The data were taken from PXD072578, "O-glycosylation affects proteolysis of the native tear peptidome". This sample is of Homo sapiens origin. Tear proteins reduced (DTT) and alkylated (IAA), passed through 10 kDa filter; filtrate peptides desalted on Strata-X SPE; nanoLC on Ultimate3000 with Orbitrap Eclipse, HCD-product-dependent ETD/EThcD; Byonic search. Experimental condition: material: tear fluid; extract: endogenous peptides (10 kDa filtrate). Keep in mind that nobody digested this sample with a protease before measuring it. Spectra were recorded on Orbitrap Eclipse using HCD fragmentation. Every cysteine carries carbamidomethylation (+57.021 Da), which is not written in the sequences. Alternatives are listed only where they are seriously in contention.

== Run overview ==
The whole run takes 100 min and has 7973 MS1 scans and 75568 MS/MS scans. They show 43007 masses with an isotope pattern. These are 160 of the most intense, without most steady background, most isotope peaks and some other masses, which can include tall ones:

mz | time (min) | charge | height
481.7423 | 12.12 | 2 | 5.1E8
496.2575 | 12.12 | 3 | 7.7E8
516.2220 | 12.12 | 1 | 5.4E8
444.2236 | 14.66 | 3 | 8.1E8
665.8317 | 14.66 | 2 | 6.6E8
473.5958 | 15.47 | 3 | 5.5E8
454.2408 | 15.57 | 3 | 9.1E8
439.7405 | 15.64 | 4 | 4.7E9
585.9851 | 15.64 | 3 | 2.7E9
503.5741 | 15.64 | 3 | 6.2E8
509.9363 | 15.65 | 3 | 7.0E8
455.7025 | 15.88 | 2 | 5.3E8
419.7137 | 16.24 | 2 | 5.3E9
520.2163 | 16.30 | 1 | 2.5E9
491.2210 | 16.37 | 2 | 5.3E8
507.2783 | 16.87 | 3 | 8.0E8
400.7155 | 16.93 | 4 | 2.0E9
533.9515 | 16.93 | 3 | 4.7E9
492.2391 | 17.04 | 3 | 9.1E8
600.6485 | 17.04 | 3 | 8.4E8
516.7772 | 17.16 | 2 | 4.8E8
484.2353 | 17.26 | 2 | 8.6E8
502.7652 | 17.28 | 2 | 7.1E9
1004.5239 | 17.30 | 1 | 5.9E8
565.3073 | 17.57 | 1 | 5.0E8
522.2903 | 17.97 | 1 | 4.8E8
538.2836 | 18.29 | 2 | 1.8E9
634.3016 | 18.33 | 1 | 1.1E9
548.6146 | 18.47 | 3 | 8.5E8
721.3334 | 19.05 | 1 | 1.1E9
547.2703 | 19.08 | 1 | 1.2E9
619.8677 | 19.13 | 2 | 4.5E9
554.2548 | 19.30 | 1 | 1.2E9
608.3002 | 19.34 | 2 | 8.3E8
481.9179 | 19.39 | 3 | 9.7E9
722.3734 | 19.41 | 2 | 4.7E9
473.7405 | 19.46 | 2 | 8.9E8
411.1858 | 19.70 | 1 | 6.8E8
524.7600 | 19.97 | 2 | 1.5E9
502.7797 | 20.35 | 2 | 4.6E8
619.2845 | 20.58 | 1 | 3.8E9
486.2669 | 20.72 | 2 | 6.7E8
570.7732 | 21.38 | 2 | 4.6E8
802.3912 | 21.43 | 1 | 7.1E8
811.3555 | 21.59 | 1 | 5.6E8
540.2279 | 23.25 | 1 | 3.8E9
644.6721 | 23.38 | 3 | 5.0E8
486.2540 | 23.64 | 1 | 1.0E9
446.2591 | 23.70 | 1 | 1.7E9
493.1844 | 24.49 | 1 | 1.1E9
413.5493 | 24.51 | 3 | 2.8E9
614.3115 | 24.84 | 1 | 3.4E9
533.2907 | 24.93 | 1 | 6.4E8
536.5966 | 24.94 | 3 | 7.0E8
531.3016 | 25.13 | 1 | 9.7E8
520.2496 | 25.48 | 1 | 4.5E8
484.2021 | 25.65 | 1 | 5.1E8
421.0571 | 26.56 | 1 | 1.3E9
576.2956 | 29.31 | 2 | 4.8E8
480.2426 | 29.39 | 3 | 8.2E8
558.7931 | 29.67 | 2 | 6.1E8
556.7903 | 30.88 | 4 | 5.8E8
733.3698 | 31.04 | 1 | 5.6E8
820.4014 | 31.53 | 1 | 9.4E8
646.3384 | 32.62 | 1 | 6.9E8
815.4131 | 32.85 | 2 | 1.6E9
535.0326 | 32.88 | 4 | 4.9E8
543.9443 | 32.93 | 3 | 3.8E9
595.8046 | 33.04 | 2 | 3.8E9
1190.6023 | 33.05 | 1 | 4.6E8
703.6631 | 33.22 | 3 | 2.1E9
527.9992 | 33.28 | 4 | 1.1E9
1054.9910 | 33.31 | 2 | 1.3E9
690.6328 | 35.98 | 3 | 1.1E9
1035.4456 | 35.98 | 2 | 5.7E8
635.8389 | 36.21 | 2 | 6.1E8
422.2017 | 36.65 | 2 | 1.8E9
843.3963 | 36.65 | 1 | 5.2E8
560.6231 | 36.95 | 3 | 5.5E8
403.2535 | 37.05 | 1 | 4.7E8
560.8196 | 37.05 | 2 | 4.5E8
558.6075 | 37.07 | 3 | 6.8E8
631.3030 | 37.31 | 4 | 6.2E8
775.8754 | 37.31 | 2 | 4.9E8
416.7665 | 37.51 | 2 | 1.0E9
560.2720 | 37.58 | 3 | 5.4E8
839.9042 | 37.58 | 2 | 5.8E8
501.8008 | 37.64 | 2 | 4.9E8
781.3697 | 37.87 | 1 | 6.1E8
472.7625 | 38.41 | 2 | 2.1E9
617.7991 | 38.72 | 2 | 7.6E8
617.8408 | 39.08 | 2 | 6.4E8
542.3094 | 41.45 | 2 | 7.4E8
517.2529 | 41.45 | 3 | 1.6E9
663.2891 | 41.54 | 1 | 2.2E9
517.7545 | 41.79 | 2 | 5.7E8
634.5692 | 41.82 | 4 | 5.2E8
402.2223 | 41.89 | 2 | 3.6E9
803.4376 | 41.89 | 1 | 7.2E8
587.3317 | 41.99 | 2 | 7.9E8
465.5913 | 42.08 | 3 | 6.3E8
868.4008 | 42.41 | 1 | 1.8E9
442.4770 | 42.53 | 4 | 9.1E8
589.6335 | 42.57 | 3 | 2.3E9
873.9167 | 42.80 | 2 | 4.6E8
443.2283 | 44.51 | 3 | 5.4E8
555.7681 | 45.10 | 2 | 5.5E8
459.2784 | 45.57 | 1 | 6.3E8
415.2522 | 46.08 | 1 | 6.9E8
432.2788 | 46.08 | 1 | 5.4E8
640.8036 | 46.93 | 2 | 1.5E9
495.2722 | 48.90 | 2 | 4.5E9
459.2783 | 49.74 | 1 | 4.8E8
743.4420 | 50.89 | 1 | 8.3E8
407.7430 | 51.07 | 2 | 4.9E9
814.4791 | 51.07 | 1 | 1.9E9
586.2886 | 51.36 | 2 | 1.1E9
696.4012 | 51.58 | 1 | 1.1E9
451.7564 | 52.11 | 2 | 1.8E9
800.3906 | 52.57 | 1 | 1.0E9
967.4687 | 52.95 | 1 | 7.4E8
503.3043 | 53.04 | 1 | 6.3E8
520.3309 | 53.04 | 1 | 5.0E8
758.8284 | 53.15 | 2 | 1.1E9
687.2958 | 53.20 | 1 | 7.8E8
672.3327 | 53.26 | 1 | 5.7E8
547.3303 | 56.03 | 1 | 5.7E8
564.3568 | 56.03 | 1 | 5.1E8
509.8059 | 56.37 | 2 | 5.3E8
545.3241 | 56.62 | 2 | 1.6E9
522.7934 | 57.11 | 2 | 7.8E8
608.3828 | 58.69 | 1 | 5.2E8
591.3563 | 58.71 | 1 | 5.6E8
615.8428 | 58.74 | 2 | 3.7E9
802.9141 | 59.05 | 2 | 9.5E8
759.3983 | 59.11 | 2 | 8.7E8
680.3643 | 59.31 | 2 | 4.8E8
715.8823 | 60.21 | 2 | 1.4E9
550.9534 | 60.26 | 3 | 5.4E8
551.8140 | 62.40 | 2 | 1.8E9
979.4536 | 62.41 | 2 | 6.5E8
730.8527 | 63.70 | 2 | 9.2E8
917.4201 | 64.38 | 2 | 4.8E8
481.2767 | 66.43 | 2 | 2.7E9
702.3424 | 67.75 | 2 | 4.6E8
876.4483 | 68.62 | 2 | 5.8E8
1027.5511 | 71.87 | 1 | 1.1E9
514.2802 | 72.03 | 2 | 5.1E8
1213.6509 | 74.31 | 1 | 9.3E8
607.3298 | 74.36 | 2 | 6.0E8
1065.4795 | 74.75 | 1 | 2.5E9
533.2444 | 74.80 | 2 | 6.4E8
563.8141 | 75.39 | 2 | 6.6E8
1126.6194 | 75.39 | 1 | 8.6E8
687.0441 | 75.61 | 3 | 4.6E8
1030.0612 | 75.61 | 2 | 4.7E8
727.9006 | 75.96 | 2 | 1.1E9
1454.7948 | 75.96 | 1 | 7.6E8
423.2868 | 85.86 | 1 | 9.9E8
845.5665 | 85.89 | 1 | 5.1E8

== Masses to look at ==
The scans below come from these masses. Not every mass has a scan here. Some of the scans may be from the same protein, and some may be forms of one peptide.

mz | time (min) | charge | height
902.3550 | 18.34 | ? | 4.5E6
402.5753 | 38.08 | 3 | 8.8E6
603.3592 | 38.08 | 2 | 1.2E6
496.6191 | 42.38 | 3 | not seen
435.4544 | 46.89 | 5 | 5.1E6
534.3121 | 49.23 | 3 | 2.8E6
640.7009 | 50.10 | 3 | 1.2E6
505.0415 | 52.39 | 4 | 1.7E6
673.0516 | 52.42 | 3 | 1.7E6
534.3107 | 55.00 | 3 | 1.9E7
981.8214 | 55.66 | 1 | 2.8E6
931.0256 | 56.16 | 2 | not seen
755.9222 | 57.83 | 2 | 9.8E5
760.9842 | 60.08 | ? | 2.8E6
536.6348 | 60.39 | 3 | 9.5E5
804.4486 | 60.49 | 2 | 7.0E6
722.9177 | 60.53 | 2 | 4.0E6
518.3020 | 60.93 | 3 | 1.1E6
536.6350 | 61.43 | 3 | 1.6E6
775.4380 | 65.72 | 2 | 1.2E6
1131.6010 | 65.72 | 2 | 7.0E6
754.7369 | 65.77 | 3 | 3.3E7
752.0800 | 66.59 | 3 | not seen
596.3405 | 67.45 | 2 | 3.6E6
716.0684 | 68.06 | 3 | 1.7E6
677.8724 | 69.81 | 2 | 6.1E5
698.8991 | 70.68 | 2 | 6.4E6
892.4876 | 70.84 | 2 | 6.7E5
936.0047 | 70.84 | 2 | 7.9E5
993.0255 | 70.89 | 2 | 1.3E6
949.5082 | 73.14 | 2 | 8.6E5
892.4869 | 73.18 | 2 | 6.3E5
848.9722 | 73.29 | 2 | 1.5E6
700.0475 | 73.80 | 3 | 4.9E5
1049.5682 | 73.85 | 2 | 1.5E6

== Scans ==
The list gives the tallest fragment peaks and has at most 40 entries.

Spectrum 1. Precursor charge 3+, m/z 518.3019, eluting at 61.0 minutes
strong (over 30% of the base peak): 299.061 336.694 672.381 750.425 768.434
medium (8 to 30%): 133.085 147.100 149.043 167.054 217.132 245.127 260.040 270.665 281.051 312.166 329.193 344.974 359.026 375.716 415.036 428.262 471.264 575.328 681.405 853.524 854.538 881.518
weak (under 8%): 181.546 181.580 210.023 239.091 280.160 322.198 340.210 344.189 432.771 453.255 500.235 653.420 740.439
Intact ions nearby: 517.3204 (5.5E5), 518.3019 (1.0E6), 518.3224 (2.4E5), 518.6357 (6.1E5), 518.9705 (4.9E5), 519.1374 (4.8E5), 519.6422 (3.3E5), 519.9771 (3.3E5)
Candidates, best first:
1. RLNSPLSLPFVPGR	0.99
Protein: Opiorphin prepropeptide (OPRPN, Q99935)
Marked peaks:
internal PF-CO 217.132
internal PF 245.127
y3-NH3 312.166
y3 329.193
y6^2+ 336.694
b7-H2O^2+ 375.716
y4 428.262
b4-H2O 453.255
b4 471.264
y5 575.328
y6 672.381
b6 681.405
a7 740.439
b7-H2O 750.425
b7 768.434
a8 853.524
b8 881.518

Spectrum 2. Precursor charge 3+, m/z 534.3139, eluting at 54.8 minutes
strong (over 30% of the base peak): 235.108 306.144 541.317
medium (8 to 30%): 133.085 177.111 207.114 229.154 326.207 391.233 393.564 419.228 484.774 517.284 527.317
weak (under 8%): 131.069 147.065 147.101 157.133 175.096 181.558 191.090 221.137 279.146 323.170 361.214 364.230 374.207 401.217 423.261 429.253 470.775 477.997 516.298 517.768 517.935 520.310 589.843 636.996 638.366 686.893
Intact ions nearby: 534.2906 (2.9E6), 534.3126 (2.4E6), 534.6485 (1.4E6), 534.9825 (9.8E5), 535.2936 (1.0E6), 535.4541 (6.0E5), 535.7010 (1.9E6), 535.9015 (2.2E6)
Candidates, best first:
1. RRPYLPGQLPPPPL	0.90
Protein: Opiorphin prepropeptide (OPRPN, Q99935)
Marked peaks:
y2 229.154
y3 326.207
internal PYL 374.207
y4 423.261
b8^2+ 484.774
y5 520.310
b9^2+ 541.317
b10^2+ 589.843
b11^2+ 638.366
b12^2+ 686.893

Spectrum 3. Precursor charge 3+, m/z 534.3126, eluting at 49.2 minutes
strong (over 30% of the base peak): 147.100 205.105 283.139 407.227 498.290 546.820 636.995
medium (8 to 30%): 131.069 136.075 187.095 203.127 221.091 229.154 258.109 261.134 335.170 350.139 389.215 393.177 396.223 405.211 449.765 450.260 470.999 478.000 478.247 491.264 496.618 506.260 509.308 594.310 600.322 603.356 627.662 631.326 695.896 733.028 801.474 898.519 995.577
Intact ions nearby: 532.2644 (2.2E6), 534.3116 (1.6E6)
Candidates, best first:
1. LPGQLPPPPLYRPR	0.90
Protein: Opiorphin prepropeptide (OPRPN, Q99935)
Marked peaks:
immonium Y 136.075
internal PGQ 283.139
internal PPPP 389.215
b4 396.223
y7^2+ 449.765
y13^3+ 496.618
y8^2+ 498.290
b5 509.308
y9^2+ 546.820
y10^2+ 603.356
y12^2+ 695.896
y6 801.474
y7 898.519
y8 995.577

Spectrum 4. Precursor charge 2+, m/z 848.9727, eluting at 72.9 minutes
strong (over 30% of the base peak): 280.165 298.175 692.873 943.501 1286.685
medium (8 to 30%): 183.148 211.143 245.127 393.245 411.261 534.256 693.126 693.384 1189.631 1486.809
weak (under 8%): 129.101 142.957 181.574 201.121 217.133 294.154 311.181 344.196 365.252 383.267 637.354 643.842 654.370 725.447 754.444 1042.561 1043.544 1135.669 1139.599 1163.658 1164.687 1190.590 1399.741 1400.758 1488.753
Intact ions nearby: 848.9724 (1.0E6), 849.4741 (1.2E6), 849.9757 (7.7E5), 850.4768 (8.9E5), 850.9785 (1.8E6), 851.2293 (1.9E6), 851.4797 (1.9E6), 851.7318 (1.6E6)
Candidates, best first:
1. PLSLPFVPGRVPPSSF	0.90
Protein: Opiorphin prepropeptide (OPRPN, Q99935)
Marked peaks:
a2 183.148
internal LS 201.121
b2 211.143
internal PF-CO 217.133
internal PF 245.127
b3-H2O 280.165
b3 298.175
internal PGR 311.181
internal PFV 344.196
a4 383.267
b4-H2O 393.245
b4 411.261
y5 534.256
y12^2+ 643.842
internal PFVPGR 654.370
b7 754.444
y9 943.501
y10 1042.561
y11 1189.631
y12 1286.685
y14 1486.809

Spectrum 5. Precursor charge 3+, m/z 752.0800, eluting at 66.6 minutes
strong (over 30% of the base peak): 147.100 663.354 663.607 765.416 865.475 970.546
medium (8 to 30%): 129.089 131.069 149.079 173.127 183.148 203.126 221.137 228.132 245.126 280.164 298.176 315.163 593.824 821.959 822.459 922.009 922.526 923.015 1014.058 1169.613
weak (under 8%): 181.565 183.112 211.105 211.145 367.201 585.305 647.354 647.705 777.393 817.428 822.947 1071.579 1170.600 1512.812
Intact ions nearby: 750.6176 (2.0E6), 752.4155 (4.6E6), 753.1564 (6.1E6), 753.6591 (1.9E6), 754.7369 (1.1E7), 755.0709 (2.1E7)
Candidates, best first:
1. LNSPLSLPFVPGRVPPSSFSR	0.90
Protein: Opiorphin prepropeptide (OPRPN, Q99935)
Marked peaks:
internal PL-CO 183.148
b2-NH3 211.105
internal PL 211.145
b2 228.132
y2-NH3 245.126
internal SPL-H2O 280.164
internal SPL 298.176
b3 315.163
y11-NH3^2+ 585.305
y11^2+ 593.824
y14^2+ 765.416
y7 777.393
y15^2+ 821.959
b8 822.459
y16^2+ 865.475
y17^2+ 922.009
y18^2+ 970.546
y19^2+ 1014.058
y10-H2O 1071.579
y11-NH3 1169.613
y14-NH3 1512.812

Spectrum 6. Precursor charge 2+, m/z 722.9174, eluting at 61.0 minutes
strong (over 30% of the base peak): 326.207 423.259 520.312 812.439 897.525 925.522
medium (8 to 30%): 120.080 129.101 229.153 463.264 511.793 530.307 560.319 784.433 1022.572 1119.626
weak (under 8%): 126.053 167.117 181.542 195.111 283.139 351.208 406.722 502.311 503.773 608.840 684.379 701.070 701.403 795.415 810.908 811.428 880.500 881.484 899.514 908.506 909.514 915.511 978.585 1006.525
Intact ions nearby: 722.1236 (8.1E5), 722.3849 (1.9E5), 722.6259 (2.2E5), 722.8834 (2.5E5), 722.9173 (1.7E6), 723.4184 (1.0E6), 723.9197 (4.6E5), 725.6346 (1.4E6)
Against scan 2, the neutral mass is about 156.10 Da lighter. Shared peaks include scan 2's y2, y3, y4 and y5. Shifted by that mass, divided by the ion's charge: scan 2's b8^2+ to 406.722 (b7^2+ here), b9^2+ to 463.264 (b8^2+ here), b10^2+ to 511.793 (b9^2+ here), b11^2+ to 560.319 (b10^2+ here), b12^2+ to 608.840 (b11^2+ here).
Candidates, best first:
1. RPYLPGQLPPPPL	0.99
Protein: Opiorphin prepropeptide (OPRPN, Q99935)
Marked peaks:
internal PP-CO 167.117
internal PP 195.111
y2 229.153
internal PGQ 283.139
y3 326.207
b7^2+ 406.722
y4 423.259
b8^2+ 463.264
a4 502.311
b9^2+ 511.793
y5 520.312
b4 530.307
b10^2+ 560.319
b11^2+ 608.840
b6 684.379
b7-NH3 795.415
b7 812.439
a8 897.525
b8 925.522
b9 1022.572
b10 1119.626

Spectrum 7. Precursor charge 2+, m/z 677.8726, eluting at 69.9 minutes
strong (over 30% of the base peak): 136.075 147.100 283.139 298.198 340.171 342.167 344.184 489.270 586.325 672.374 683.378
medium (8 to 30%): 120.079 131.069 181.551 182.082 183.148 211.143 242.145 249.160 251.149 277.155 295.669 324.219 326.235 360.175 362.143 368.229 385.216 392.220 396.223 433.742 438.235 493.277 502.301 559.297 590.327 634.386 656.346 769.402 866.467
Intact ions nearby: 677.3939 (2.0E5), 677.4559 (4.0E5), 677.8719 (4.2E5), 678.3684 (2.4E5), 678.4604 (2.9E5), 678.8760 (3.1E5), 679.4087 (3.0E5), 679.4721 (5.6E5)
Candidates, best first:
1. YLPGQLPPPPLY	0.99
Protein: Opiorphin prepropeptide (OPRPN, Q99935)
Marked peaks:
immonium Y 136.075
y1 182.082
a2 249.160
b2 277.155
internal PGQ 283.139
y3 392.220
internal LPGQ 396.223
y4 489.270
internal PGQLP 493.277
internal PPPPL 502.301
b5 559.297
y5 586.325
internal PGQLPP 590.327
b6 672.374
y6 683.378
b8 866.467

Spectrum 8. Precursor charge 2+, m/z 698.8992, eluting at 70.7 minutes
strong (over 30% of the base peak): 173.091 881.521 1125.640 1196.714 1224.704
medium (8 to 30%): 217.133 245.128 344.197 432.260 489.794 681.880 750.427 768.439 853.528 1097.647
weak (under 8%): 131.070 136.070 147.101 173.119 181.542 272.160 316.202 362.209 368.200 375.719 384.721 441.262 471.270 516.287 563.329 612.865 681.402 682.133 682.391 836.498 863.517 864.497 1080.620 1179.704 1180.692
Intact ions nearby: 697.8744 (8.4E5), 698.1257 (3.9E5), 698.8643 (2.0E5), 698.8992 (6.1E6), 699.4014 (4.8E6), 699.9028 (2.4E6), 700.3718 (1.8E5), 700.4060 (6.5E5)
Relative to scan 1, this peptide measures about 156.10 Da lighter. Shared peaks include scan 1's b4, b6, b7 and b8. Shifted by that mass: scan 1's y3 to 173.091 (y2 here), y4 to 272.160 (y3 here), y6 to 516.287 (y5 here).
Candidates, best first:
1. RLNSPLSLPFVPG	0.99
Protein: Opiorphin prepropeptide (OPRPN, Q99935)
Marked peaks:
y2 173.091
internal PF-CO 217.133
internal PF 245.128
y3 272.160
internal PFV 344.197
b7-H2O^2+ 375.719
b7^2+ 384.721
b8-H2O^2+ 432.260
b8^2+ 441.262
b4 471.270
b9^2+ 489.794
y5 516.287
b10^2+ 563.329
b11^2+ 612.865
b6 681.402
b7-H2O 750.427
b7 768.439
a8 853.528
b8-H2O 863.517
b8-NH3 864.497
b8 881.521
a10 1097.647
b10 1125.640
a11 1196.714
b11 1224.704

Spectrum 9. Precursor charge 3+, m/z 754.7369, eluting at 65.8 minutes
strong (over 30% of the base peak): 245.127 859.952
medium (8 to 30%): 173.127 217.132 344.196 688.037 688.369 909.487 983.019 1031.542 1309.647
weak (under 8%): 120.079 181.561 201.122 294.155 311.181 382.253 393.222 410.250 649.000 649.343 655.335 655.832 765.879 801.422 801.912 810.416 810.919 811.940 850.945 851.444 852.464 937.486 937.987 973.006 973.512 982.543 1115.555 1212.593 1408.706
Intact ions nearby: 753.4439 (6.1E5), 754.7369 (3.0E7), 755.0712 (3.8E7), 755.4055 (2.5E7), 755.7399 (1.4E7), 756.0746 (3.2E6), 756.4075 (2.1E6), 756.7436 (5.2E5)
Candidates, best first:
1. SLPFVPGRVPPSSFSRFSQAV	0.90
Protein: Opiorphin prepropeptide (OPRPN, Q99935)
Marked peaks:
immonium F 120.079
a2 173.127
b2 201.122
internal PF-CO 217.132
internal PF 245.127
internal PGR 311.181
internal PFV 344.196
internal VPGR 410.250
y12^2+ 655.335
y12^2+ isotope 655.832
y16-H2O^2+ 850.945
y16-NH3^2+ 851.444
y16^2+ 859.952
y17^2+ 909.487
b18^2+ 973.512
y18^2+ 983.019
y19^2+ 1031.542
y10 1115.555
y11 1212.593
y12 1309.647
y13 1408.706

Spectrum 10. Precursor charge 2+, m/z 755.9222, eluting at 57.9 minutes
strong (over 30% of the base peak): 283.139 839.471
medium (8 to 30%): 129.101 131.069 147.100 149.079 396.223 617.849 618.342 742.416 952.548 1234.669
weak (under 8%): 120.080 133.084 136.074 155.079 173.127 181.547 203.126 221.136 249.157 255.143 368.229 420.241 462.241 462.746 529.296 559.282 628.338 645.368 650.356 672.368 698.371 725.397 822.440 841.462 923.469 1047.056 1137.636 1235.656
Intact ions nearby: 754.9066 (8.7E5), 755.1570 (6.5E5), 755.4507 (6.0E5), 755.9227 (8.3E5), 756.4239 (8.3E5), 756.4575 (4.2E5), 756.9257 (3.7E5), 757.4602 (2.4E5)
Compared with scan 7, the neutral mass is about 156.10 Da heavier. Shared peaks include that scan's b6. Shifted by that mass: scan 7's y4 to 645.368 (y5 here), y5 to 742.416 (y6 here), y6 to 839.471 (y7 here).
Candidates, best first:
1. YLPGQLPPPPLYR	0.99
Protein: Opiorphin prepropeptide (OPRPN, Q99935)
Marked peaks:
immonium Y 136.074
internal PG 155.079
a2 249.157
internal PGQ 283.139
internal LPGQ 396.223
y7^2+ 420.241
b5 559.282
y11^2+ 617.849
y5-NH3 628.338
y5 645.368
b6 672.368
y6-NH3 725.397
y6 742.416
y7-NH3 822.440
y7 839.471
y8 952.548
y10 1137.636
y11 1234.669

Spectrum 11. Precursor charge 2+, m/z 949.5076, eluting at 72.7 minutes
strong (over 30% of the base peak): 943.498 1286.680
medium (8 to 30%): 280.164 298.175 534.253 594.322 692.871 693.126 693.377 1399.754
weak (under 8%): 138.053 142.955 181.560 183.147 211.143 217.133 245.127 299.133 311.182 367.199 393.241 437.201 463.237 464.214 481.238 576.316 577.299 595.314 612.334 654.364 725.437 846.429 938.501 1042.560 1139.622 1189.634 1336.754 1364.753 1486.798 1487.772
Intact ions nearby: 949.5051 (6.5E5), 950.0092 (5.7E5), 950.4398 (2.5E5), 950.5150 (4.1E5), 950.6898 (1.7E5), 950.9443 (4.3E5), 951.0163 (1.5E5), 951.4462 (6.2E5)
Compared with scan 4, the neutral mass is about 201.07 Da heavier. The peaks in common include that scan's y5, y9, y10, y11, y12 and y14. Moved by the same mass: that scan's b4 to 612.334 (b6 here).
Candidates, best first:
1. NSPLSLPFVPGRVPPSSF	0.99
Protein: Opiorphin prepropeptide (OPRPN, Q99935)
Marked peaks:
internal PL-CO 183.147
internal PL 211.143
internal PF-CO 217.133
internal PF 245.127
internal SPL-H2O 280.164
internal SPL 298.175
b3 299.133
internal PGR 311.182
y4 437.201
y9-H2O^2+ 463.237
b5-H2O 481.238
y5 534.253
b6-H2O 594.322
y11^2+ 595.314
b6 612.334
internal PFVPGR 654.364
y8 846.429
b9-NH3 938.501
y9 943.498
y10 1042.560
y11 1189.634
y12 1286.680
b13 1364.753
y13 1399.754
y14 1486.798

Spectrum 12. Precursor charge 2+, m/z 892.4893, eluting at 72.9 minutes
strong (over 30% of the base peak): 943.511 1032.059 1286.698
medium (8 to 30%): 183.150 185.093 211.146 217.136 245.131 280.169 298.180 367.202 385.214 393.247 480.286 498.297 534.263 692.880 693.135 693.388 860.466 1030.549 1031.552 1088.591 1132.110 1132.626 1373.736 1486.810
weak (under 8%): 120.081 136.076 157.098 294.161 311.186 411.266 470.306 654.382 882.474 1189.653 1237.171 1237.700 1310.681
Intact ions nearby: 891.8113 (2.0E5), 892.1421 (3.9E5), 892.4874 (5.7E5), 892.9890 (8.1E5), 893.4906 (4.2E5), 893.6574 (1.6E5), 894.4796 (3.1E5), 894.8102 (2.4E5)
Against scan 4, this peptide measures about 87.03 Da heavier. Recurring here: scan 4's y5, y9, y11, y12 and y14. Shifted by that mass: that scan's b2 to 298.180 (b3 here), b3 to 385.214 (b4 here), b4 to 498.297 (b5 here).
Candidates, best first:
1. SPLSLPFVPGRVPPSSF	0.90
Protein: Opiorphin prepropeptide (OPRPN, Q99935)
Marked peaks:
immonium F 120.081
a2 157.098
internal PL-CO 183.150
b2 185.093
internal PL 211.146
internal PF-CO 217.136
internal PF 245.131
b3-H2O 280.169
b3 298.180
internal PGR 311.186
b4-H2O 367.202
b4 385.214
internal PLSL 411.266
a5 470.306
b5-H2O 480.286
b5 498.297
y5 534.263
internal PFVPGR 654.382
y9 943.511
y11 1189.653
y12 1286.698
y14 1486.810

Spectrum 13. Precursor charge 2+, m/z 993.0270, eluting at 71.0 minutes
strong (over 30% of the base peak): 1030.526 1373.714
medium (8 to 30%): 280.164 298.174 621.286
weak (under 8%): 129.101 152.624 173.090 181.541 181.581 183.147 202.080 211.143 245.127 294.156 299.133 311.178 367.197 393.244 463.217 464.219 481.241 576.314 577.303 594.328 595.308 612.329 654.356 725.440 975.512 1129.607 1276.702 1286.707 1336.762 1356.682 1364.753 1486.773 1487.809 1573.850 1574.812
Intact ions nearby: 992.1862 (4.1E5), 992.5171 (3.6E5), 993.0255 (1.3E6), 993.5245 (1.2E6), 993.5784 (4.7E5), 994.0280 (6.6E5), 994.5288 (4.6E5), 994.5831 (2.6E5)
Against scan 11, this peptide measures about 87.04 Da heavier. Shared peaks include scan 11's b3, b6 and b13. Shifted by that mass: that scan's y5 to 621.286 (y6 here), y9 to 1030.526 (y10 here), y10 to 1129.607 (y11 here), y12 to 1373.714 (y13 here), y13 to 1486.773 (y14 here).
Candidates, best first:
1. NSPLSLPFVPGRVPPSSFS	0.90
Protein: Opiorphin prepropeptide (OPRPN, Q99935)
Marked peaks:
internal PL-CO 183.147
b2 202.080
internal PL 211.143
internal PF 245.127
internal SPL-H2O 280.164
internal SPL 298.174
b3 299.133
b5-H2O 481.241
b6-H2O 594.328
b6-NH3 595.308
b6 612.329
y6 621.286
y10 1030.526
y11 1129.607
a13 1336.762
y13-NH3 1356.682
b13 1364.753
y13 1373.714
y14 1486.773
y15 1573.850

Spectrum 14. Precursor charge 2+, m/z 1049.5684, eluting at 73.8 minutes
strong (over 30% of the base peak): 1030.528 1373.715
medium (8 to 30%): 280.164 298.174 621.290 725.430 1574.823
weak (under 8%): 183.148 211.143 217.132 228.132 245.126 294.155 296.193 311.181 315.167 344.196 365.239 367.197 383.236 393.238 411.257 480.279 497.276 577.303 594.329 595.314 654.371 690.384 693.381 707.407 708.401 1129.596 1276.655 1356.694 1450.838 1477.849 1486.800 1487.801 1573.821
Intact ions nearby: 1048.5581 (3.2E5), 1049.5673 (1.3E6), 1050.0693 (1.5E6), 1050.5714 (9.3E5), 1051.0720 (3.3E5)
Relative to scan 13, this peptide measures about 113.08 Da heavier. The peaks in common include that scan's y6, y10, y11, y13, y14 and y15. Shifted by that mass: scan 13's b2 to 315.167 (b3 here), b13 to 1477.849 (b14 here).
Candidates, best first:
1. LNSPLSLPFVPGRVPPSSFS	0.90
Protein: Opiorphin prepropeptide (OPRPN, Q99935)
Marked peaks:
internal PL-CO 183.148
internal PL 211.143
internal PF-CO 217.132
b2 228.132
internal PF 245.126
internal SPL-H2O 280.164
internal SPL 298.174
internal PGR 311.181
b3 315.167
internal PFV 344.196
internal PLSL 411.257
b6-H2O 594.329
b6-NH3 595.314
y6 621.290
internal PFVPGR 654.371
b7-H2O 707.407
b7-NH3 708.401
b7 725.430
y10 1030.528
y11 1129.596
y12 1276.655
y13-NH3 1356.694
y13 1373.715
b14 1477.849
y14 1486.800
y14 isotope 1487.801
y15 1573.821
y15 isotope 1574.823

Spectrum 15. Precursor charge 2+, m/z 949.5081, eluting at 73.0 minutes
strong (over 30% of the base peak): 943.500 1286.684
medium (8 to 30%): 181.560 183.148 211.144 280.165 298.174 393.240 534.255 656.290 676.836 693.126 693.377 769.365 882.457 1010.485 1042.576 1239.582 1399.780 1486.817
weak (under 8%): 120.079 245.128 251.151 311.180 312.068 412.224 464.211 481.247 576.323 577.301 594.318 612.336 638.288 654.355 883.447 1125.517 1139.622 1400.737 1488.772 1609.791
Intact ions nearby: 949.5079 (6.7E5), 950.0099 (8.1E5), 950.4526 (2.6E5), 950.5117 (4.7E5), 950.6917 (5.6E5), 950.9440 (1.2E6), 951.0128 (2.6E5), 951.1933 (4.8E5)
The same precursor as scan 11 and at about the same time. Shared peaks include that scan's b6, y5, y9, y10, y12, y13 and y14.
Candidates, best first:
1. NSPLSLPFVPGRVPPSSF	0.90
Protein: Opiorphin prepropeptide (OPRPN, Q99935)
Marked peaks:
immonium F 120.079
internal PL-CO 183.148
internal PL 211.144
internal PF 245.128
b4 412.224
b5-H2O 481.247
y5 534.255
b6-H2O 594.318
b6 612.336
y9 943.500
y10 1042.576
y12 1286.684
y13 1399.780
y14 1486.817

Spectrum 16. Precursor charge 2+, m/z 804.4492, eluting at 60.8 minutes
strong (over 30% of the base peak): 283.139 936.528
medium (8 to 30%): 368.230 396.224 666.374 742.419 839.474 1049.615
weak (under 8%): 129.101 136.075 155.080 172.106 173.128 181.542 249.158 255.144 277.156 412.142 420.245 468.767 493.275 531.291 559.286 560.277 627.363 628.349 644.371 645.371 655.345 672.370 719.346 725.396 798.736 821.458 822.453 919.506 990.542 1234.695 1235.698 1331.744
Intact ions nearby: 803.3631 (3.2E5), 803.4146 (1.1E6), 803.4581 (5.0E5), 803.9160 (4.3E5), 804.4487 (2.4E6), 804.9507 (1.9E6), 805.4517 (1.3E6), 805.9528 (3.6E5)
Against scan 10, this peptide measures about 97.05 Da heavier. Recurring here: scan 10's b5 and b6. Shifted by that mass, divided by the ion's charge: scan 10's y5 to 742.419 (y6 here), y6 to 839.474 (y7 here), y7 to 936.528 (y8 here), y7^2+ to 468.767 (y8^2+ here), y8 to 1049.615 (y9 here).
Candidates, best first:
1. YLPGQLPPPPLYRP	0.99
Protein: Opiorphin prepropeptide (OPRPN, Q99935)
Marked peaks:
immonium Y 136.075
internal PG 155.080
a2 249.158
y2-NH3 255.144
b2 277.156
internal PGQ 283.139
internal LPGQ 396.224
y7^2+ 420.245
y8^2+ 468.767
internal PGQLP 493.275
y4-NH3 531.291
b5 559.286
internal PPLYR 627.363
y5-NH3 628.349
a6 644.371
y5 645.371
b6-NH3 655.345
y12^2+ 666.374
b6 672.370
y6-NH3 725.396
y6 742.419
y7-NH3 822.453
y7 839.474
y8-NH3 919.506
y8 936.528
y9 1049.615
y11 1234.695
y11 isotope 1235.698
y12 1331.744

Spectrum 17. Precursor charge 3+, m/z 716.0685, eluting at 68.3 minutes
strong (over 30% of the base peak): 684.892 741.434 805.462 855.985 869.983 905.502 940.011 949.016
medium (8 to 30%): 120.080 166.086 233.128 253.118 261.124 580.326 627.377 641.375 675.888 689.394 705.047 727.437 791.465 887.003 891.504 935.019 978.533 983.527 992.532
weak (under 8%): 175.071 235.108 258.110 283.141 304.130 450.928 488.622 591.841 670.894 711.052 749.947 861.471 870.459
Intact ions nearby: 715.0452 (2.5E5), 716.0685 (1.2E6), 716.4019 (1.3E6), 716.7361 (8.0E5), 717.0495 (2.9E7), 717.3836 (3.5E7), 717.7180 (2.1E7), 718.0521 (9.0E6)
Candidates, best first:
1. PYLPGQLPPPPLYRPRWV	0.60
Protein: Opiorphin prepropeptide (OPRPN, Q99935), if the peptide is right
Marked peaks:
a2 233.128
b2 261.124
y11^2+ 689.394
y15^2+ 887.003
y16-NH3^2+ 935.019

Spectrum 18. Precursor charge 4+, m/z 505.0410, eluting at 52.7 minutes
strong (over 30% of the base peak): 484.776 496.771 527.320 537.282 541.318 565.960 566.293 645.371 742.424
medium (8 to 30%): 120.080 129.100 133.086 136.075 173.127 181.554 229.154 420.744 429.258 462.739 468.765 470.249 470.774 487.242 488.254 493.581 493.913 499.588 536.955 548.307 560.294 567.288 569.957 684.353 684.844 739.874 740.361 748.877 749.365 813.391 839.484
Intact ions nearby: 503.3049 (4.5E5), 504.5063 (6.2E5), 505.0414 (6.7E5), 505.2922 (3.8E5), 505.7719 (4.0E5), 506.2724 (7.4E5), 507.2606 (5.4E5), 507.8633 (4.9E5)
Compared with scan 16, the neutral mass is about 409.25 Da heavier. Recurring here: that scan's y5, y6, y7 and y8^2+.
Candidates, best first:
1. RRPYLPGQLPPPPLYRP	0.90
Protein: Opiorphin prepropeptide (OPRPN, Q99935)
Marked peaks:
immonium Y 136.075
b7^2+ 420.744
y8^2+ 468.765
b8^2+ 484.776
b9^2+ 541.318
y5 645.371
y6 742.424
y7 839.484

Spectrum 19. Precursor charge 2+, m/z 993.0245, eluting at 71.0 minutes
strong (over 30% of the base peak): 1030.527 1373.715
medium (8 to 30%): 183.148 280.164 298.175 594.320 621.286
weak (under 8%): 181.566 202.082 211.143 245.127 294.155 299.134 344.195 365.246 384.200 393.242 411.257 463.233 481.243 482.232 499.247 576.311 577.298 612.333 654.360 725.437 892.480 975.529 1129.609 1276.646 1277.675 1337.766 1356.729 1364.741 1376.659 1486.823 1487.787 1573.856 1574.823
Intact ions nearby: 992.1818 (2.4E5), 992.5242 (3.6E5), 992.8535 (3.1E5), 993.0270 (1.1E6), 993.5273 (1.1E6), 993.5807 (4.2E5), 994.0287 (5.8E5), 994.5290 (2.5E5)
The same precursor as scan 13 and at about the same time. Recurring here: that scan's b2, b3, b6, y6, y10, y11, y13 and y15.
Candidates, best first:
1. NSPLSLPFVPGRVPPSSFS	0.99
Protein: Opiorphin prepropeptide (OPRPN, Q99935)
Marked peaks:
internal PL-CO 183.148
b2 202.082
internal PL 211.143
internal PF 245.127
internal SPL-H2O 280.164
internal SPL 298.175
b3 299.134
internal PFV 344.195
internal PLSL 411.257
b5-H2O 481.243
b5-NH3 482.232
b5 499.247
b6-H2O 594.320
b6 612.333
y6 621.286
y17^2+ 892.480
y10 1030.527
y11 1129.609
y12 1276.646
y13 1373.715
y14 1486.823
y15 1573.856

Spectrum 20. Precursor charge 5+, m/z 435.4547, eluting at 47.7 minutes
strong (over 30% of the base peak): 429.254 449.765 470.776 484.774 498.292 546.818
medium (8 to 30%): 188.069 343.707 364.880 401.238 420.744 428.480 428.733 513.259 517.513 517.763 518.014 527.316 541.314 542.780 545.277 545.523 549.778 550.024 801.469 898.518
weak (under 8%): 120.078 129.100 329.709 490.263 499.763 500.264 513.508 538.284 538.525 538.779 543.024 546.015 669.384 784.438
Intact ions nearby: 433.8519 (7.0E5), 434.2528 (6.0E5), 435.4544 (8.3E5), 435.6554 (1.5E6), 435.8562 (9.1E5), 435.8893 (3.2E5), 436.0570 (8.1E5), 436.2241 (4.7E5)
Against scan 18, this peptide measures about 156.10 Da heavier. Shared peaks include scan 18's b7^2+, b8^2+ and b9^2+. Shifted by that mass, divided by the ion's charge: that scan's y5 to 801.469 (y6 here), y6 to 898.518 (y7 here), y8^2+ to 546.818 (y9^2+ here).
Candidates, best first:
1. RRPYLPGQLPPPPLYRPR	0.90
Protein: Opiorphin prepropeptide (OPRPN, Q99935)
Marked peaks:
b5^2+ 343.707
y9^3+ 364.880
y6^2+ 401.238
b7^2+ 420.744
y7^2+ 449.765
b8^2+ 484.774
y8^2+ 498.292
b9^2+ 541.314
y9^2+ 546.818
b5-NH3 669.384
y6-NH3 784.438
y6 801.469
y7 898.518

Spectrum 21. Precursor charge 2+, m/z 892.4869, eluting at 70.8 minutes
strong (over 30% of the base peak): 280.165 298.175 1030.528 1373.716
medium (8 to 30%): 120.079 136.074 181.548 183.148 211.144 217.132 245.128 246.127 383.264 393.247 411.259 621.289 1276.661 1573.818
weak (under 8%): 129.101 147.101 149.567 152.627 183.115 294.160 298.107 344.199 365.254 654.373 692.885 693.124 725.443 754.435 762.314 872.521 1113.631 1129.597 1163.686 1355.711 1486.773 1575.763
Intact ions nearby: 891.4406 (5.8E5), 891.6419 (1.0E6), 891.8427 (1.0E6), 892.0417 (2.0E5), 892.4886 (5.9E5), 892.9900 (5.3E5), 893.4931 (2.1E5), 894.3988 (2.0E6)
Relative to scan 4, this peptide measures about 87.03 Da heavier. Recurring here: scan 4's b2, b3 and b4. Shifted by that mass: that scan's y5 to 621.289 (y6 here), y9 to 1030.528 (y10 here), y10 to 1129.597 (y11 here), y11 to 1276.661 (y12 here), y12 to 1373.716 (y13 here).
Candidates, best first:
1. PLSLPFVPGRVPPSSFS	0.90
Protein: Opiorphin prepropeptide (OPRPN, Q99935)
Marked peaks:
immonium F 120.079
a2 183.148
b2 211.144
internal PF-CO 217.132
internal PF 245.128
b3-H2O 280.165
b3 298.175
a4 383.264
b4-H2O 393.247
b4 411.259
y6 621.289
internal PFVPGR 654.373
y10 1030.528
y11 1129.597
b11 1163.686
y12 1276.661
y13-H2O 1355.711
y13 1373.716

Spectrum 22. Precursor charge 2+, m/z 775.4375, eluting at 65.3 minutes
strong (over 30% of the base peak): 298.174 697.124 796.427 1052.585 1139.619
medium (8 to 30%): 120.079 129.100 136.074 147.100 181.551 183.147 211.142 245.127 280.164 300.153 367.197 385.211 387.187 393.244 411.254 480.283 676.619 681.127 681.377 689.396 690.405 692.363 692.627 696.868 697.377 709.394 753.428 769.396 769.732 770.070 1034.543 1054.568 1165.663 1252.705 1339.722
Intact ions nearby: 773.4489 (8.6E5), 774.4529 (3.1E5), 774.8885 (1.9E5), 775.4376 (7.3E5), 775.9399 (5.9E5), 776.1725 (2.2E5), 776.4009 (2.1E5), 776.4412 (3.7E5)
Relative to scan 4, this peptide measures about 147.07 Da lighter. The peaks in common include scan 4's b2, b3 and b4. Moved by the same mass: scan 4's y5 to 387.187 (y4 here), y9 to 796.427 (y8 here), y12 to 1139.619 (y11 here), y14 to 1339.722 (y13 here).
Candidates, best first:
1. PLSLPFVPGRVPPSS	0.70
2. SPLSLPFVPGRVPPS	0.20
The fragments do not clearly separate these candidates.
Protein: Opiorphin prepropeptide (OPRPN, Q99935), if the peptide is right
Marked peaks (first sequence):
immonium F 120.079
a2 183.147
b2 211.142
b3-H2O 280.164
b3 298.174
y4 387.187
b4-H2O 393.244
b4 411.254
y7-H2O 681.377
y8 796.427
y11 1139.619
y12 1252.705
y13 1339.722

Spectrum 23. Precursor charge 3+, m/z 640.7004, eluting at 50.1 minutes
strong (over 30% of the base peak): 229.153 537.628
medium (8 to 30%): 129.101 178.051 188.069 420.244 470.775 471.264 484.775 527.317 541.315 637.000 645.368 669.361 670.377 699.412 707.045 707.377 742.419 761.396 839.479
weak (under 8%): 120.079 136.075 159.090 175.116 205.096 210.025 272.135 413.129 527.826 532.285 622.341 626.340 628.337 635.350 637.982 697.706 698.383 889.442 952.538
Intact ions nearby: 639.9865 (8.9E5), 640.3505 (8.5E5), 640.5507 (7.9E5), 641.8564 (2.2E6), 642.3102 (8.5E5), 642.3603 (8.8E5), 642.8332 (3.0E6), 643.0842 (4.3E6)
Compared with scan 18, the neutral mass is about 97.06 Da lighter. Shared peaks include that scan's b8^2+ and b9^2+. Shifted by that mass, divided by the ion's charge: that scan's y6 to 645.368 (y5 here), y7 to 742.419 (y6 here), y8^2+ to 420.244 (y7^2+ here).
Candidates, best first:
1. RRPYLPGQLPPPPLYR	0.90
Protein: Opiorphin prepropeptide (OPRPN, Q99935)
Marked peaks:
immonium Y 136.075
y1 175.116
y7^2+ 420.244
b8^2+ 484.775
b9^2+ 541.315
y5-NH3 628.337
y5 645.368
y6 742.419
y7 839.479

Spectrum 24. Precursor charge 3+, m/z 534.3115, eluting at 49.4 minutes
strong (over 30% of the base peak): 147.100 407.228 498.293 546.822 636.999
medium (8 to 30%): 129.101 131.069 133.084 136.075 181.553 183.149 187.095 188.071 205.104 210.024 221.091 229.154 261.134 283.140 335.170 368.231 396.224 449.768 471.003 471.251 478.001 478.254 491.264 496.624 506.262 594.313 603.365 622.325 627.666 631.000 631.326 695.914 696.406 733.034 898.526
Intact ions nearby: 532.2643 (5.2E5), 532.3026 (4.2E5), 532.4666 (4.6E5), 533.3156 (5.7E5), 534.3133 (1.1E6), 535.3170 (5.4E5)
Same precursor as scan 3 and at about the same time. Shared peaks include scan 3's b4, y7, y7^2+, y8^2+, y9^2+, y10^2+ and y13^3+.
Candidates, best first:
1. LPGQLPPPPLYRPR	0.90
Protein: Opiorphin prepropeptide (OPRPN, Q99935)
Marked peaks:
immonium Y 136.075
a2 183.149
internal PGQ 283.140
a4 368.231
b4 396.224
y7^2+ 449.768
y13^3+ 496.624
y8^2+ 498.293
y9^2+ 546.822
y10^2+ 603.365
y12^2+ 695.914
y7 898.526

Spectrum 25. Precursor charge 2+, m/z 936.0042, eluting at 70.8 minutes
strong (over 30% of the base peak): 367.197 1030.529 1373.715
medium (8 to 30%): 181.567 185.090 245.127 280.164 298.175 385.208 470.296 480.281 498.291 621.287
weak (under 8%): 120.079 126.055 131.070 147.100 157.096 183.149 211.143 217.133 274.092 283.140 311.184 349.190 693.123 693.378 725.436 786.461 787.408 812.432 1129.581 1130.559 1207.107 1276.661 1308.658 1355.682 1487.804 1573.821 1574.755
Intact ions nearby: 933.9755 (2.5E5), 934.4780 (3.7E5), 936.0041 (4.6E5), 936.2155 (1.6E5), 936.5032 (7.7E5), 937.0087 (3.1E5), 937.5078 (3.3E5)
Compared with scan 12, the neutral mass is about 87.03 Da heavier. Shared peaks include that scan's b2, b3, b4 and b5. Shifted by that mass: scan 12's y5 to 621.287 (y6 here), y9 to 1030.529 (y10 here), y11 to 1276.661 (y12 here), y12 to 1373.715 (y13 here), y14 to 1573.821 (y15 here).
Candidates, best first:
1. SPLSLPFVPGRVPPSSFS	0.90
Protein: Opiorphin prepropeptide (OPRPN, Q99935)
Marked peaks:
immonium F 120.079
a2 157.096
internal PL-CO 183.149
b2 185.090
internal PL 211.143
internal PF-CO 217.133
internal PF 245.127
b3-H2O 280.164
b3 298.175
b4-H2O 367.197
b4 385.208
a5 470.296
b5-H2O 480.281
b5 498.291
y6 621.287
y15^2+ 787.408
y10 1030.529
y11 1129.581
y12 1276.661
y13-H2O 1355.682
y13 1373.715
y15 1573.821

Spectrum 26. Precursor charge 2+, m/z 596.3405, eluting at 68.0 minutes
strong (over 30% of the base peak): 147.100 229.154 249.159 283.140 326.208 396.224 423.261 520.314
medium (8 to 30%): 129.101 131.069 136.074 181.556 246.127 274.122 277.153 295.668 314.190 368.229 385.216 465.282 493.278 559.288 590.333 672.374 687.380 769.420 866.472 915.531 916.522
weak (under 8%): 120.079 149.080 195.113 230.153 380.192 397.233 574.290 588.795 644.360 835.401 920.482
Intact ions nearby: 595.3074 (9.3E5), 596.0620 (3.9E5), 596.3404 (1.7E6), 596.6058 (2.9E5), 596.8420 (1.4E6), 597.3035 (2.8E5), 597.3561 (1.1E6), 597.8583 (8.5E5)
Compared with scan 7, this peptide measures about 163.06 Da lighter. Shared peaks include scan 7's b2, b5, b6 and b8. Shifted by that mass: scan 7's y3 to 229.154 (y2 here), y4 to 326.208 (y3 here), y5 to 423.261 (y4 here), y6 to 520.314 (y5 here).
Candidates, best first:
1. YLPGQLPPPPL	0.99
Protein: Opiorphin prepropeptide (OPRPN, Q99935)
Marked peaks:
immonium Y 136.074
internal PP 195.113
y2 229.154
a2 249.159
b2 277.153
internal PGQ 283.140
y3 326.208
internal LPGQ 396.224
y4 423.261
internal PGQLP 493.278
y5 520.314
b5 559.288
internal PGQLPP 590.333
b6 672.374
b7 769.420
b8 866.472
y9 915.531

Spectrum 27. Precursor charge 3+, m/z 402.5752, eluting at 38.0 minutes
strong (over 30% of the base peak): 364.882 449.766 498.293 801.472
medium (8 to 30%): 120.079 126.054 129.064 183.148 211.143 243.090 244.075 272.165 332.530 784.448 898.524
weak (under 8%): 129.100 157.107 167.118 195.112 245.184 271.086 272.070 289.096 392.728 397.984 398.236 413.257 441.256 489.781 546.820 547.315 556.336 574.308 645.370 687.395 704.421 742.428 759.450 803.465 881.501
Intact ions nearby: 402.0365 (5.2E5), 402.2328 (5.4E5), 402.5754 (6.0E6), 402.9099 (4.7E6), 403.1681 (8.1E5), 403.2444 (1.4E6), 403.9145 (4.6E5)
Relative to scan 24, the neutral mass is about 395.21 Da lighter. Recurring here: that scan's y7, y7^2+, y8^2+ and y9^2+. Shifted by that mass, divided by the ion's charge: scan 24's y13^3+ to 364.882 (y9^3+ here).
Candidates, best first:
1. LPPPPLYRPR	0.99
Protein: Opiorphin prepropeptide (OPRPN, Q99935)
Marked peaks:
y1-H2O 157.107
internal PP-CO 167.118
a2 183.148
internal PP 195.112
b2 211.143
y8^3+ 332.530
y9^3+ 364.882
y6-NH3^2+ 392.728
y7-NH3^2+ 441.256
y7^2+ 449.766
y8-NH3^2+ 489.781
y8^2+ 498.293
y9^2+ 546.820
y4-NH3 574.308
y5-NH3 687.395
y5 704.421
y6-NH3 784.448
y6 801.472
y7-NH3 881.501
y7 898.524

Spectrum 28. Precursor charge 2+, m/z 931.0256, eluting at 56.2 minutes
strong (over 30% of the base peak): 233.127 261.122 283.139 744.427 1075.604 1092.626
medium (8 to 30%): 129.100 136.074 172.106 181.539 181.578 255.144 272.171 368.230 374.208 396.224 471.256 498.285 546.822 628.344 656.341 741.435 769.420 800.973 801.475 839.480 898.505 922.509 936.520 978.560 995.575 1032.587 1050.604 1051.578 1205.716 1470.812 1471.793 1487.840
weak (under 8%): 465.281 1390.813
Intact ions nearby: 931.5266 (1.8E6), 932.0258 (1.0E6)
Compared with scan 16, the neutral mass is about 253.15 Da heavier. Moved by the same mass, divided by the ion's charge: scan 16's y6 to 995.575 (y8 here), y7 to 1092.626 (y9 here), y7^2+ to 546.822 (y9^2+ here), y11 to 1487.840 (y13 here).
Candidates, best first:
1. PYLPGQLPPPPLYRPR	0.99
Protein: Opiorphin prepropeptide (OPRPN, Q99935)
Marked peaks:
immonium Y 136.074
a2 233.127
y2-NH3 255.144
b2 261.122
y2 272.171
internal PGQ 283.139
b3 374.208
internal LPGQ 396.224
b4 471.256
y8^2+ 498.285
y9^2+ 546.822
a6 628.344
b6 656.341
y13^2+ 744.427
b7 769.420
y14^2+ 800.973
y6 801.475
precursor-NH3^2+ 922.509
y8-NH3 978.560
y8 995.575
y9-NH3 1075.604
y9 1092.626
y10 1205.716
y12 1390.813
y13-NH3 1470.812
y13 1487.840

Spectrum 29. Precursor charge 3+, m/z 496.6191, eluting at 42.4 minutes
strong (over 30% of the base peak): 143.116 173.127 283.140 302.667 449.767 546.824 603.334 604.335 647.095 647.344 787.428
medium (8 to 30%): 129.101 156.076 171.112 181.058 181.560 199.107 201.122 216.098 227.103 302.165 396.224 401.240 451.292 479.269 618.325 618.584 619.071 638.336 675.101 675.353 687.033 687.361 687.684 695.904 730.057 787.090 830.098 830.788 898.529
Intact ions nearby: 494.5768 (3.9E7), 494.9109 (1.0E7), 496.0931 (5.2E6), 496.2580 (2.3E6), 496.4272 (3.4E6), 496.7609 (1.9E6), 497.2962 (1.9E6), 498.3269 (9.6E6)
Relative to scan 24, this peptide measures about 113.08 Da lighter. Shared peaks include that scan's y7, y7^2+, y9^2+ and y12^2+. Moved by the same mass: scan 24's b4 to 283.140 (b3 here).
Candidates, best first:
1. PGQLPPPPLYRPR	0.90
Protein: Opiorphin prepropeptide (OPRPN, Q99935)
Marked peaks:
b3 283.140
b4 396.224
y6^2+ 401.240
y7^2+ 449.767
y9^2+ 546.824
y12^2+ 695.904
y7 898.529

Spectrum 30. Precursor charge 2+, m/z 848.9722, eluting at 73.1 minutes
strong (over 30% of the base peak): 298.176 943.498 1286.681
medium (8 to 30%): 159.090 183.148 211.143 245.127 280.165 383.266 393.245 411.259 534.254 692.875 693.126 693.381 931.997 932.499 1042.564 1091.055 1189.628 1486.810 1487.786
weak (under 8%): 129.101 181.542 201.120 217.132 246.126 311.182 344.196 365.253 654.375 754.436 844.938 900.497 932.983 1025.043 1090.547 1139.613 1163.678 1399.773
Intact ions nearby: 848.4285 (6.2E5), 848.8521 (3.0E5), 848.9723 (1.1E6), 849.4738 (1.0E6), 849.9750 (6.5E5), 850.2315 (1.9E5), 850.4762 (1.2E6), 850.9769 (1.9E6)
The same precursor as scan 4 and at about the same time. Recurring here: scan 4's b4, b7, y5, y9, y10, y11, y12 and y14.
Candidates, best first:
1. PLSLPFVPGRVPPSSF	0.90
Protein: Opiorphin prepropeptide (OPRPN, Q99935)
Marked peaks:
a2 183.148
b2 211.143
internal PF-CO 217.132
internal PF 245.127
b3-H2O 280.165
b3 298.176
internal PGR 311.182
internal PFV 344.196
a4 383.266
b4-H2O 393.245
b4 411.259
y5 534.254
internal PFVPGR 654.375
b7 754.436
y9 943.498
y10 1042.564
b11 1163.678
y11 1189.628
y12 1286.681
y13 1399.773
y14 1486.810

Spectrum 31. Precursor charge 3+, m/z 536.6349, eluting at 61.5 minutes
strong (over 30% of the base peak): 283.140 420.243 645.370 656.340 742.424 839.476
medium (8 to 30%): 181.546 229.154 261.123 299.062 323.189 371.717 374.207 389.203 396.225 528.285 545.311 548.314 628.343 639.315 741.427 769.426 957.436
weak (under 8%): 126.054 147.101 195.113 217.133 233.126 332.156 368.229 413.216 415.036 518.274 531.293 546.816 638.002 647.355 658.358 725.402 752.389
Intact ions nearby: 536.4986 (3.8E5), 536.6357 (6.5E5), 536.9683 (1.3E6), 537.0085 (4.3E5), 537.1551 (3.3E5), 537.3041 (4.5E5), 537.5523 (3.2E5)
Against scan 10, the neutral mass is about 97.05 Da heavier. Recurring here: scan 10's y5, y6, y7 and y7^2+. Shifted by that mass: scan 10's b5 to 656.340 (b6 here), b6 to 769.426 (b7 here).
Candidates, best first:
1. PYLPGQLPPPPLYR	0.99
Protein: Opiorphin prepropeptide (OPRPN, Q99935)
Marked peaks:
internal PP 195.113
a2 233.126
b2 261.123
internal PGQ 283.140
y5^2+ 323.189
y6^2+ 371.717
b3 374.207
internal LPGQ 396.225
y7^2+ 420.243
b5 528.285
y4-NH3 531.293
y4 548.314
y5-NH3 628.343
b6-NH3 639.315
y5 645.370
b6 656.340
y6-NH3 725.402
a7 741.427
y6 742.424
b7-NH3 752.389
b7 769.426
y7 839.476

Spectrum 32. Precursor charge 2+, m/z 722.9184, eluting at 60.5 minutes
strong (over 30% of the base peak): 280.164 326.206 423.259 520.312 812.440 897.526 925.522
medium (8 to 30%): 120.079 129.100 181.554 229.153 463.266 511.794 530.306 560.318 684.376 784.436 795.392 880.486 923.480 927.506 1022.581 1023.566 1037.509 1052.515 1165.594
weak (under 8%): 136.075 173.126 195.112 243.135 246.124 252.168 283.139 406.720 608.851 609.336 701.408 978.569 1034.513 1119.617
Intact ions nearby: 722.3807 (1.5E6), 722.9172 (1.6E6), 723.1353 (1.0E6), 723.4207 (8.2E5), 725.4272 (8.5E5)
Same precursor as scan 6. The peaks in common include scan 6's b9^2+, b10, b10^2+, b11^2+, y2, y3, y4 and y5.
Candidates, best first:
1. RPYLPGQLPPPPL	0.99
Protein: Opiorphin prepropeptide (OPRPN, Q99935)
Marked peaks:
immonium Y 136.075
internal PP 195.112
y2 229.153
internal PGQ 283.139
y3 326.206
b7^2+ 406.720
y4 423.259
b8^2+ 463.266
b9^2+ 511.794
y5 520.312
b4 530.306
b10^2+ 560.318
b11^2+ 608.851
b6 684.376
b7 812.440
a8 897.526
b8 925.522
b9 1022.581
b10 1119.617

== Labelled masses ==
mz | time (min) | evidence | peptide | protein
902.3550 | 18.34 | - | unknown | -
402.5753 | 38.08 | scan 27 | LPPPPLYRPR | OPRPN
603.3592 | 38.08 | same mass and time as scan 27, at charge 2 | LPPPPLYRPR | OPRPN
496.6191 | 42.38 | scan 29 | PGQLPPPPLYRPR | OPRPN
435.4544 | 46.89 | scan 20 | RRPYLPGQLPPPPLYRPR | OPRPN
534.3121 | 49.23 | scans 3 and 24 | LPGQLPPPPLYRPR | OPRPN
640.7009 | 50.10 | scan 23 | RRPYLPGQLPPPPLYR | OPRPN
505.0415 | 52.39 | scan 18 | RRPYLPGQLPPPPLYRP | OPRPN
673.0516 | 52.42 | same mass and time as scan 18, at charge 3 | RRPYLPGQLPPPPLYRP | OPRPN
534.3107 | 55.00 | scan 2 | RRPYLPGQLPPPPL | OPRPN
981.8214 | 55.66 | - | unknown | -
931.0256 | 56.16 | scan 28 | PYLPGQLPPPPLYRPR | OPRPN
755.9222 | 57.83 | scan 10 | YLPGQLPPPPLYR | OPRPN
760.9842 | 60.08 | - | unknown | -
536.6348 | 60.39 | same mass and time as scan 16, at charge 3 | YLPGQLPPPPLYRP | OPRPN
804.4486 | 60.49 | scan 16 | YLPGQLPPPPLYRP | OPRPN
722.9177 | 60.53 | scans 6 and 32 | RPYLPGQLPPPPL | OPRPN
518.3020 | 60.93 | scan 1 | RLNSPLSLPFVPGR | OPRPN
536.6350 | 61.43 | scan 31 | PYLPGQLPPPPLYR | OPRPN
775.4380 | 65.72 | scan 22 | PLSLPFVPGRVPPSS (uncertain) | OPRPN, if the peptide is right
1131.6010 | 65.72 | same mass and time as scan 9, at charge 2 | SLPFVPGRVPPSSFSRFSQAV | OPRPN
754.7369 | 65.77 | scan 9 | SLPFVPGRVPPSSFSRFSQAV | OPRPN
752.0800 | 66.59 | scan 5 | LNSPLSLPFVPGRVPPSSFSR | OPRPN
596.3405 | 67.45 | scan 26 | YLPGQLPPPPL | OPRPN
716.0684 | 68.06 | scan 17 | PYLPGQLPPPPLYRPRWV (uncertain) | OPRPN, if the peptide is right
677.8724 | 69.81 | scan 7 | YLPGQLPPPPLY | OPRPN
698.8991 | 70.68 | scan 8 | RLNSPLSLPFVPG | OPRPN
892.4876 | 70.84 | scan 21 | PLSLPFVPGRVPPSSFS | OPRPN
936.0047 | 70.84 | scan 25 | SPLSLPFVPGRVPPSSFS | OPRPN
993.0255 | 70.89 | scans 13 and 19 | NSPLSLPFVPGRVPPSSFS | OPRPN
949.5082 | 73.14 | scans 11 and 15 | NSPLSLPFVPGRVPPSSF | OPRPN
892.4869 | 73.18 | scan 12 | SPLSLPFVPGRVPPSSF | OPRPN
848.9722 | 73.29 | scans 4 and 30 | PLSLPFVPGRVPPSSF | OPRPN
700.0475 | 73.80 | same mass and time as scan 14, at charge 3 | LNSPLSLPFVPGRVPPSSFS | OPRPN
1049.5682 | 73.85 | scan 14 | LNSPLSLPFVPGRVPPSSFS | OPRPN

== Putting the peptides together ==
- Scans 1, 2, 3, 4, 5, 6, 7, 8, 9, 10, 11, 12, 13, 14, 15, 16, 18, 19, 20, 21, 23, 24, 25, 26, 27, 28, 29, 30, 31 and 32: 25 peptides of Opiorphin prepropeptide (OPRPN, Q99935). These scans cover residues 26-43 and 56-82 of its 248 residues. Scans 17 and 22 may belong here too.